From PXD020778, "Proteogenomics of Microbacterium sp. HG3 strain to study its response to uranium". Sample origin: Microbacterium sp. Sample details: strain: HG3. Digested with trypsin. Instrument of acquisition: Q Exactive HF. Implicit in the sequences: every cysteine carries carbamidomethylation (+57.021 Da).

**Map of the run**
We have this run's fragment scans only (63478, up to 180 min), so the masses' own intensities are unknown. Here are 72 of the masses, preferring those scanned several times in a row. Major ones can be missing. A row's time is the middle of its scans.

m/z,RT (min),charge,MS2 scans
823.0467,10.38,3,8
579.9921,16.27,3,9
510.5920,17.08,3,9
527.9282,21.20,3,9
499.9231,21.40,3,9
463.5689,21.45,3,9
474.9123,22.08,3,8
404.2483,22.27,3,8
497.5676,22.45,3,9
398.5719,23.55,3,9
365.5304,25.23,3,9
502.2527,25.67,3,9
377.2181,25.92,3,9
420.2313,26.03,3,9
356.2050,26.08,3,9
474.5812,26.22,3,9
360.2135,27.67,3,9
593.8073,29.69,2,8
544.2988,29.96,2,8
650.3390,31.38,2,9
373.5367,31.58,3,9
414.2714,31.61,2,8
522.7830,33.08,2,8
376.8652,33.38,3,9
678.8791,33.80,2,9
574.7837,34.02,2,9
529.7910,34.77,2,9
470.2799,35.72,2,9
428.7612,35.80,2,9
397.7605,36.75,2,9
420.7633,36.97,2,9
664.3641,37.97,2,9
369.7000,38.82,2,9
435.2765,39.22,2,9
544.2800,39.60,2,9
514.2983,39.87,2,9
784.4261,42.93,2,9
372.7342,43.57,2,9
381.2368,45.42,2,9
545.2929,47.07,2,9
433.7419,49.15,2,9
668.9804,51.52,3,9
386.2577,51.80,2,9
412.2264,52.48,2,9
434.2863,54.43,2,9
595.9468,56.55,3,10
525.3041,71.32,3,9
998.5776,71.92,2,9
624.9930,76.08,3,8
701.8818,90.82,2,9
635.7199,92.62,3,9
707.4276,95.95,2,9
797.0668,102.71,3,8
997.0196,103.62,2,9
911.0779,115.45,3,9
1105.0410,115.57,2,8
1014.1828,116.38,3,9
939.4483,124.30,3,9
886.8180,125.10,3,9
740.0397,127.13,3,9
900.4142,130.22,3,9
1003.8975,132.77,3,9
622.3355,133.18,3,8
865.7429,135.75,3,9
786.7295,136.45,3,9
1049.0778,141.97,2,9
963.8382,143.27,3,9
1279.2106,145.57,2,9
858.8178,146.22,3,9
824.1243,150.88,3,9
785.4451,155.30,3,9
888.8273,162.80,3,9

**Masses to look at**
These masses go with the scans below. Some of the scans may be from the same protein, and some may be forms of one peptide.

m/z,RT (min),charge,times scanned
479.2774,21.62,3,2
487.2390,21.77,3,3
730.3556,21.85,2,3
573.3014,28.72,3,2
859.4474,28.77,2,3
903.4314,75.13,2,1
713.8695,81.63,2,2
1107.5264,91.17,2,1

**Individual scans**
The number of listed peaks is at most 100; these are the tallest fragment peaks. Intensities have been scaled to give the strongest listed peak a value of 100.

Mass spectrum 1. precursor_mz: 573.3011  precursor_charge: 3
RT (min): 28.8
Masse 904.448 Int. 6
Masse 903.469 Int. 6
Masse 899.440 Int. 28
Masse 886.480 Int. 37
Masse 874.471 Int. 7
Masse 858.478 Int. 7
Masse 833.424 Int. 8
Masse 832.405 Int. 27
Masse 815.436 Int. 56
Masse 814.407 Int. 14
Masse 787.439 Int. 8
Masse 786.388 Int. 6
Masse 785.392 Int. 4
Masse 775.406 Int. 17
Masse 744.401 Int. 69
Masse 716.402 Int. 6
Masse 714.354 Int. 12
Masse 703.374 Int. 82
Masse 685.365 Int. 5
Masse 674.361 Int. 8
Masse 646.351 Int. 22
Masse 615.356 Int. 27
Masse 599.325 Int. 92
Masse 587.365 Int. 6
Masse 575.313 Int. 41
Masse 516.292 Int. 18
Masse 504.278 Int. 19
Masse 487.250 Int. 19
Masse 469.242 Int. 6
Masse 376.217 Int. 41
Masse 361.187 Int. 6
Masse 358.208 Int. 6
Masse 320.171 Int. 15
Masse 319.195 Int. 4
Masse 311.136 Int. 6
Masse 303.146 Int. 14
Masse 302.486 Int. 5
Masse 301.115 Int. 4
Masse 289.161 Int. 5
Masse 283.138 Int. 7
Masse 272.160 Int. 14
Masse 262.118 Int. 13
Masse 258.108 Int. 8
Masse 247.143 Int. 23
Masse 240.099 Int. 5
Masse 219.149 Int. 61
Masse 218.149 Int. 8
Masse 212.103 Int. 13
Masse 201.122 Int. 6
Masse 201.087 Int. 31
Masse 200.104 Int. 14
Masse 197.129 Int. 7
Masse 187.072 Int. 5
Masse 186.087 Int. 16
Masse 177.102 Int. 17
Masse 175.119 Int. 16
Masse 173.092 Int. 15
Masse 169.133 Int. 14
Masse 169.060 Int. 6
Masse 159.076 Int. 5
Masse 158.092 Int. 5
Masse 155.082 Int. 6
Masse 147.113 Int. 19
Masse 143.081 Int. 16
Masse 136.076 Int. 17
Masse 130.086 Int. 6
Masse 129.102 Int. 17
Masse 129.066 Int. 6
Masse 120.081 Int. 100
Leading candidate: YRPVVEAAEGAAQGTAK
Match probability: 99%
Alternatives: none found
Matched peaks: y8 = 703.374; b6 = 744.401; b7 = 815.436; y4 = 376.217; y6 = 575.313; b8 = 886.480; internal EA = 201.087; y9 = 832.405; b5 = 615.356; y7 = 646.351; y5-NH3 = 487.250; y1 = 147.113; y5 = 504.278; b4 = 516.292; Y immonium = 136.076; y1-H2O = 129.102; internal QG = 186.087; internal AA = 143.081; b2 = 320.171; internal TA = 173.092; internal AQ = 200.104; y9-H2O = 814.407; b2-NH3 = 303.146; internal PV-CO = 169.133; a7 = 787.439; internal AEG = 258.108; y2 = 218.149; internal PV = 197.129; a8 = 858.478; internal TA-H2O = 155.082; internal EG-H2O = 169.060; a5 = 587.365; b16(2+) = 786.388; y2-NH3 = 201.122; y4-H2O = 358.208; y1-NH3 = 130.086; internal GA = 129.066; y8-H2O = 685.365; internal EG = 187.072; internal QG-CO = 158.092; internal GT = 159.076; internal AEG-H2O = 240.099; y3 = 319.195
Further peaks fit a co-eluting peptide: VFNADPNVGGR (2+), giving y1 = 175.119; b2 = 247.143; y3 = 289.161; b3 = 361.187; y6 = 599.325; y7 = 714.354; y8 = 785.392

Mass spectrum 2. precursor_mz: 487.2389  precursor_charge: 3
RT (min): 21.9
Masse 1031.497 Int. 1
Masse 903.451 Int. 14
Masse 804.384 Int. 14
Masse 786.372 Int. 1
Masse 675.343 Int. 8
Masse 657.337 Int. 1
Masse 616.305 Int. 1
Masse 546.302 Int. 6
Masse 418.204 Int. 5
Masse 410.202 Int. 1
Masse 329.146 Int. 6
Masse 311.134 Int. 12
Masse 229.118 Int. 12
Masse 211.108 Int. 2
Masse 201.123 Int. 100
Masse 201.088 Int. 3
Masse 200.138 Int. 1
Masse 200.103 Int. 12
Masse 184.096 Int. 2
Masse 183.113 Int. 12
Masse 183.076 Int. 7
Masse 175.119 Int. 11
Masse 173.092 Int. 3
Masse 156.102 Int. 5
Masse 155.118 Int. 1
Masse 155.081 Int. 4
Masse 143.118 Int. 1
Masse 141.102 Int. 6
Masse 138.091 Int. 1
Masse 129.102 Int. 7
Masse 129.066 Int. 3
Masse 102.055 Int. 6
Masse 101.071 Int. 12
Leading candidate: DLEAQVEEKNER
Match probability: 99%
Alternatives: none found
From: N5-carboxyaminoimidazole ribonucleotide mutase (purE, A0A4Y4B8S4, Microbacterium maritypicum)
Matched peaks: a2 = 201.123; y6 = 804.384; y7 = 903.451; internal AQ = 200.103; Q immonium = 101.071; internal EAQ-H2O = 311.134; b2 = 229.118; y1 = 175.119; y5 = 675.343; internal EA-H2O = 183.076; y4 = 546.302; E immonium = 102.055; internal EAQ = 329.146; y3 = 418.204; internal EA-CO = 173.092; internal EA = 201.088; b2-H2O = 211.108; y6-H2O = 786.372; y10(2+) = 616.305; y5-H2O = 657.337

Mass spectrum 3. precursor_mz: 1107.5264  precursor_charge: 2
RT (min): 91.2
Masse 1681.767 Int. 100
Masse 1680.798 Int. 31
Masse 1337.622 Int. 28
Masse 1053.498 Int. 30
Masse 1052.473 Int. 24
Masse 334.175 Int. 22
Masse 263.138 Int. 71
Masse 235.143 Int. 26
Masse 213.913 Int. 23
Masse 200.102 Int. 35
Leading candidate: YVAQAGGTEN[+0.9840]AVFFESFYGR
Match probability: 75%
Alternatives: YVAQAGGTENAVFFESFYGR as its M+1 isotope (10%)
Deamidation and a 13C precursor both add about 1 Da.
From: CDP-glycerol glycerophosphotransferase family protein (NMQ05_11565, A0ACD4B2H8, Microbacterium maritypicum)
Matched peaks (first sequence): y15 = 1681.767; b2 = 263.138; internal AQ = 200.102; y11 = 1337.622; a2 = 235.143; y8 = 1052.473; b3 = 334.175

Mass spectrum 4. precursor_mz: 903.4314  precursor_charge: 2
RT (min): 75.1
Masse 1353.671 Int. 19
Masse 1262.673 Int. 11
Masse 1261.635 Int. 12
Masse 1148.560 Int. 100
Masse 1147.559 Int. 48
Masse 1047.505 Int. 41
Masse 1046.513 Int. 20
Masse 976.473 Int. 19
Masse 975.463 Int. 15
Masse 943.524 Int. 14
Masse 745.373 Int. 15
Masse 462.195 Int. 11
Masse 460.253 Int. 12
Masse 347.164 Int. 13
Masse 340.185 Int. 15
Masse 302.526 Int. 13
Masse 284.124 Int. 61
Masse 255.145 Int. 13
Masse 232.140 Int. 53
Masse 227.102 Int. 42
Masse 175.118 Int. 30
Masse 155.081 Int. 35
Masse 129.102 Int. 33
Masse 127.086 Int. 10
Leading candidate: HDYVAARSM[+15.9949]IDALDGR
Match probability: 75%
Alternatives: none found
Matched peaks: y2 = 232.140; y1 = 175.118; y9-H2O = 975.463; y3 = 347.164; y4 = 460.253

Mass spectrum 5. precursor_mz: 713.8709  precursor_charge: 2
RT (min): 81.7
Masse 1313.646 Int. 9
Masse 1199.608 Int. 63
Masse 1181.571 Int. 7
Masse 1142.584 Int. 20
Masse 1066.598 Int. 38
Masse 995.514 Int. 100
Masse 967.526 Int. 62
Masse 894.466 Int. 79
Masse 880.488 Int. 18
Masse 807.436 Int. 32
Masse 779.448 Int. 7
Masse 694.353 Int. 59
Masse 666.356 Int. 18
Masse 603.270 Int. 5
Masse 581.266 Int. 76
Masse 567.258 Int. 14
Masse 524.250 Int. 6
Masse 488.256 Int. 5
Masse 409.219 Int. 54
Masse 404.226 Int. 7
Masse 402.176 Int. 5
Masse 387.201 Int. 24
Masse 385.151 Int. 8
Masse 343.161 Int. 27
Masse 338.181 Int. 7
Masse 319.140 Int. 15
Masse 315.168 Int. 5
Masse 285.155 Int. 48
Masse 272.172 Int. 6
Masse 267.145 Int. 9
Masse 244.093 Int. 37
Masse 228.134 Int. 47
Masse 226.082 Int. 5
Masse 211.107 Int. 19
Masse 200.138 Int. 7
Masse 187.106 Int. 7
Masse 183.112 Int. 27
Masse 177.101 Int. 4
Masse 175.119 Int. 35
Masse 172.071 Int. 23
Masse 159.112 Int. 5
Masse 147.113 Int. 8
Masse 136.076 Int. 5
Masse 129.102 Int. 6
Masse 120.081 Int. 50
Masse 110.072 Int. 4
Leading candidate: INGFTSLIGDAYR
Match probability: 99%
Alternatives: none found
Matched peaks: y9 = 995.514; y8 = 894.466; y5 = 581.266; y11 = 1199.608; y6 = 694.353; y3 = 409.219; F immonium = 120.081; b3 = 285.155; b2 = 228.134; internal GDA = 244.093; y1 = 175.119; y7 = 807.436; internal NG = 172.071; y10 = 1142.584; b2-NH3 = 211.107; internal NGF = 319.140; y12 = 1313.646; b3-H2O = 267.145; a2 = 200.138; y2 = 338.181; y4 = 524.250; Y immonium = 136.076; b6-NH3 = 603.270

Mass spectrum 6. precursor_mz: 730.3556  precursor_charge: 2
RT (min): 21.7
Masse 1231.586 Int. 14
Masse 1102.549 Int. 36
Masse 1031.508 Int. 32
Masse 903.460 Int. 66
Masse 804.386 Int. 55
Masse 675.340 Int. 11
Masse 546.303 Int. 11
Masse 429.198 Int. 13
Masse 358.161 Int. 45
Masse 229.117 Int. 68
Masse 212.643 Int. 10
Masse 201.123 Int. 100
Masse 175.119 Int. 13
The same neutral mass as scan 2, in a different charge state and at about the same time. Recurring here: scan 2's b2, y1, y4, y5, y6 and y7.
Leading candidate: DLEAQVEEKNER
Match probability: 99%
Alternatives: none found
From: N5-carboxyaminoimidazole ribonucleotide mutase (purE, A0A4Y4B8S4, Microbacterium maritypicum)
Matched peaks: a2 = 201.123; b2 = 229.117; y7 = 903.460; y6 = 804.386; b3 = 358.161; y9 = 1102.549; y8 = 1031.508; y10 = 1231.586; b4 = 429.198; y1 = 175.119; y5 = 675.340; y4 = 546.303

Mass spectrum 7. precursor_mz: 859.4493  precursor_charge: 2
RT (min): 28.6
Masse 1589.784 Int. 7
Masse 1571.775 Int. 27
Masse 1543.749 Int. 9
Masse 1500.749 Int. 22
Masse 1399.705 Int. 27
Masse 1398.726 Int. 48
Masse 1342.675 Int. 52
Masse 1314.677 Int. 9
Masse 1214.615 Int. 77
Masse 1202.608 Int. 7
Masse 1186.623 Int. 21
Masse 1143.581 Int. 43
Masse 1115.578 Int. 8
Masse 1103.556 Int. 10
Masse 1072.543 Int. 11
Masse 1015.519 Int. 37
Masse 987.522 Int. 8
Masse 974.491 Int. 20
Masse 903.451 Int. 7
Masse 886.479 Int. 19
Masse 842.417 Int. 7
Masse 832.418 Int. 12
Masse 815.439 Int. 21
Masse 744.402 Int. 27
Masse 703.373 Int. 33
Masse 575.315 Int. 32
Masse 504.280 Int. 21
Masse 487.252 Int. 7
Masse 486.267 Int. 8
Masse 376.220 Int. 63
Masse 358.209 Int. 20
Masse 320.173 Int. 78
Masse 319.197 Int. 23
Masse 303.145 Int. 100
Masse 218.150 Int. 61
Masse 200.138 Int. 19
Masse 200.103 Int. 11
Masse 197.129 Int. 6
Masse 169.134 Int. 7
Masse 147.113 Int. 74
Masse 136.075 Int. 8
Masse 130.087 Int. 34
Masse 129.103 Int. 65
The same neutral mass as scan 1, in a different charge state and at about the same time. Shared peaks include scan 1's y1, y2, y3, y4, y5, y6, y8 and y9.
Leading candidate: YRPVVEAAEGAAQGTAK
Match probability: 99%
Alternatives: none found
Matched peaks: b2-NH3 = 303.145; b2 = 320.173; b12 = 1214.615; y1 = 147.113; y1-H2O = 129.103; y4 = 376.220; y2 = 218.150; b13 = 1342.675; y15 = 1398.726; b11 = 1143.581; b9 = 1015.519; y1-NH3 = 130.087; y8 = 703.373; y6 = 575.315; b6 = 744.402; b14 = 1399.705; b16 = 1571.775; y3 = 319.197; b15 = 1500.749; y5 = 504.280; a12 = 1186.623; b7 = 815.439; y11 = 974.491; y4-H2O = 358.209; b8 = 886.479; y2-H2O = 200.138; y9 = 832.418; b10 = 1072.543; internal AQ = 200.103; a13 = 1314.677; Y immonium = 136.075; a11 = 1115.578; y5-H2O = 486.267; a9 = 987.522; y5-NH3 = 487.252; internal PV-CO = 169.134; y13 = 1202.608; y10 = 903.451; internal PV = 197.129

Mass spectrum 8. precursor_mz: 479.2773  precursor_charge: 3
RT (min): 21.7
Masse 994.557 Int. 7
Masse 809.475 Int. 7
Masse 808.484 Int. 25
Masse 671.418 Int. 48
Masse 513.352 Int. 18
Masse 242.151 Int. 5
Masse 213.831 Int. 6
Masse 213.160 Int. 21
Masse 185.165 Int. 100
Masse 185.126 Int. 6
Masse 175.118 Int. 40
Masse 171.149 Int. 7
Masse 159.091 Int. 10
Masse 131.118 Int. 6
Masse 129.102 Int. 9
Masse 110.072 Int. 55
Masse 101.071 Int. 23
Leading candidate: VLQTWHGTPLKR
Match probability: 99%
Alternatives: none found
From: CDP-glycerol glycerophosphotransferase family protein (NMQ05_11565, A0ACD4B2H8, Microbacterium maritypicum)
Matched peaks: a2 = 185.165; H immonium = 110.072; y6 = 671.418; y1 = 175.118; y7 = 808.484; Q immonium = 101.071; b2 = 213.160; y4 = 513.352; W immonium = 159.091; y8 = 994.557; internal LQ = 242.151

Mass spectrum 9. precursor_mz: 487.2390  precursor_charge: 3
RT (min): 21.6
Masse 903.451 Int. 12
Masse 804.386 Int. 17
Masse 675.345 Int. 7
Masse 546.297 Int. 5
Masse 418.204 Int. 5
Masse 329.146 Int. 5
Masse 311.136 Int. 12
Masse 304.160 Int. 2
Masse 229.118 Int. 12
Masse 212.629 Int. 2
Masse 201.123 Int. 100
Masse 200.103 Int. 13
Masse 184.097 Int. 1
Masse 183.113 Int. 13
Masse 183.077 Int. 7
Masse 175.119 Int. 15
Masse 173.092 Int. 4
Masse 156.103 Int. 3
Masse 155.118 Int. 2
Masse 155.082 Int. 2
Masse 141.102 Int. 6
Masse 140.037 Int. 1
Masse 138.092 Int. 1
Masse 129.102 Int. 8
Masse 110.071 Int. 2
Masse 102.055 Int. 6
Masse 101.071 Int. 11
Same precursor as scan 2 and at about the same time. The peaks in common include that scan's b2, y1, y3, y4, y5, y6 and y7.
Leading candidate: DLEAQVEEKNER
Match probability: 99%
Alternatives: none found
From: N5-carboxyaminoimidazole ribonucleotide mutase (purE, A0A4Y4B8S4, Microbacterium maritypicum)
Matched peaks: a2 = 201.123; y6 = 804.386; y1 = 175.119; internal AQ = 200.103; b2 = 229.118; y7 = 903.451; internal EAQ-H2O = 311.136; Q immonium = 101.071; y5 = 675.345; E immonium = 102.055; y4 = 546.297; internal EAQ = 329.146; y3 = 418.204; y2 = 304.160

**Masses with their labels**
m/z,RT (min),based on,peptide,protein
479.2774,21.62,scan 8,VLQTWHGTPLKR,CDP-glycerol glycerophosphotransferase family protein (A0ACD4B2H8)
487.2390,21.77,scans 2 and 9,DLEAQVEEKNER,purE
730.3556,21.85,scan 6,DLEAQVEEKNER,purE
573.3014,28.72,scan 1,YRPVVEAAEGAAQGTAK,-
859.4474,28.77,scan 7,YRPVVEAAEGAAQGTAK,-
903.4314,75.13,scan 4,HDYVAARSM[+15.9949]IDALDGR (uncertain),-
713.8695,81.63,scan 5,INGFTSLIGDAYR,-
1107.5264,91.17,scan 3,YVAQAGGTEN[+0.9840]AVFFESFYGR (uncertain),CDP-glycerol glycerophosphotransferase family protein (A0ACD4B2H8)

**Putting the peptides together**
- Scans 3 and 8: 2 peptides of CDP-glycerol glycerophosphotransferase family protein (NMQ05_11565, A0ACD4B2H8, Microbacterium maritypicum). These scans cover residues 122-141 and 216-227 of its 478 residues.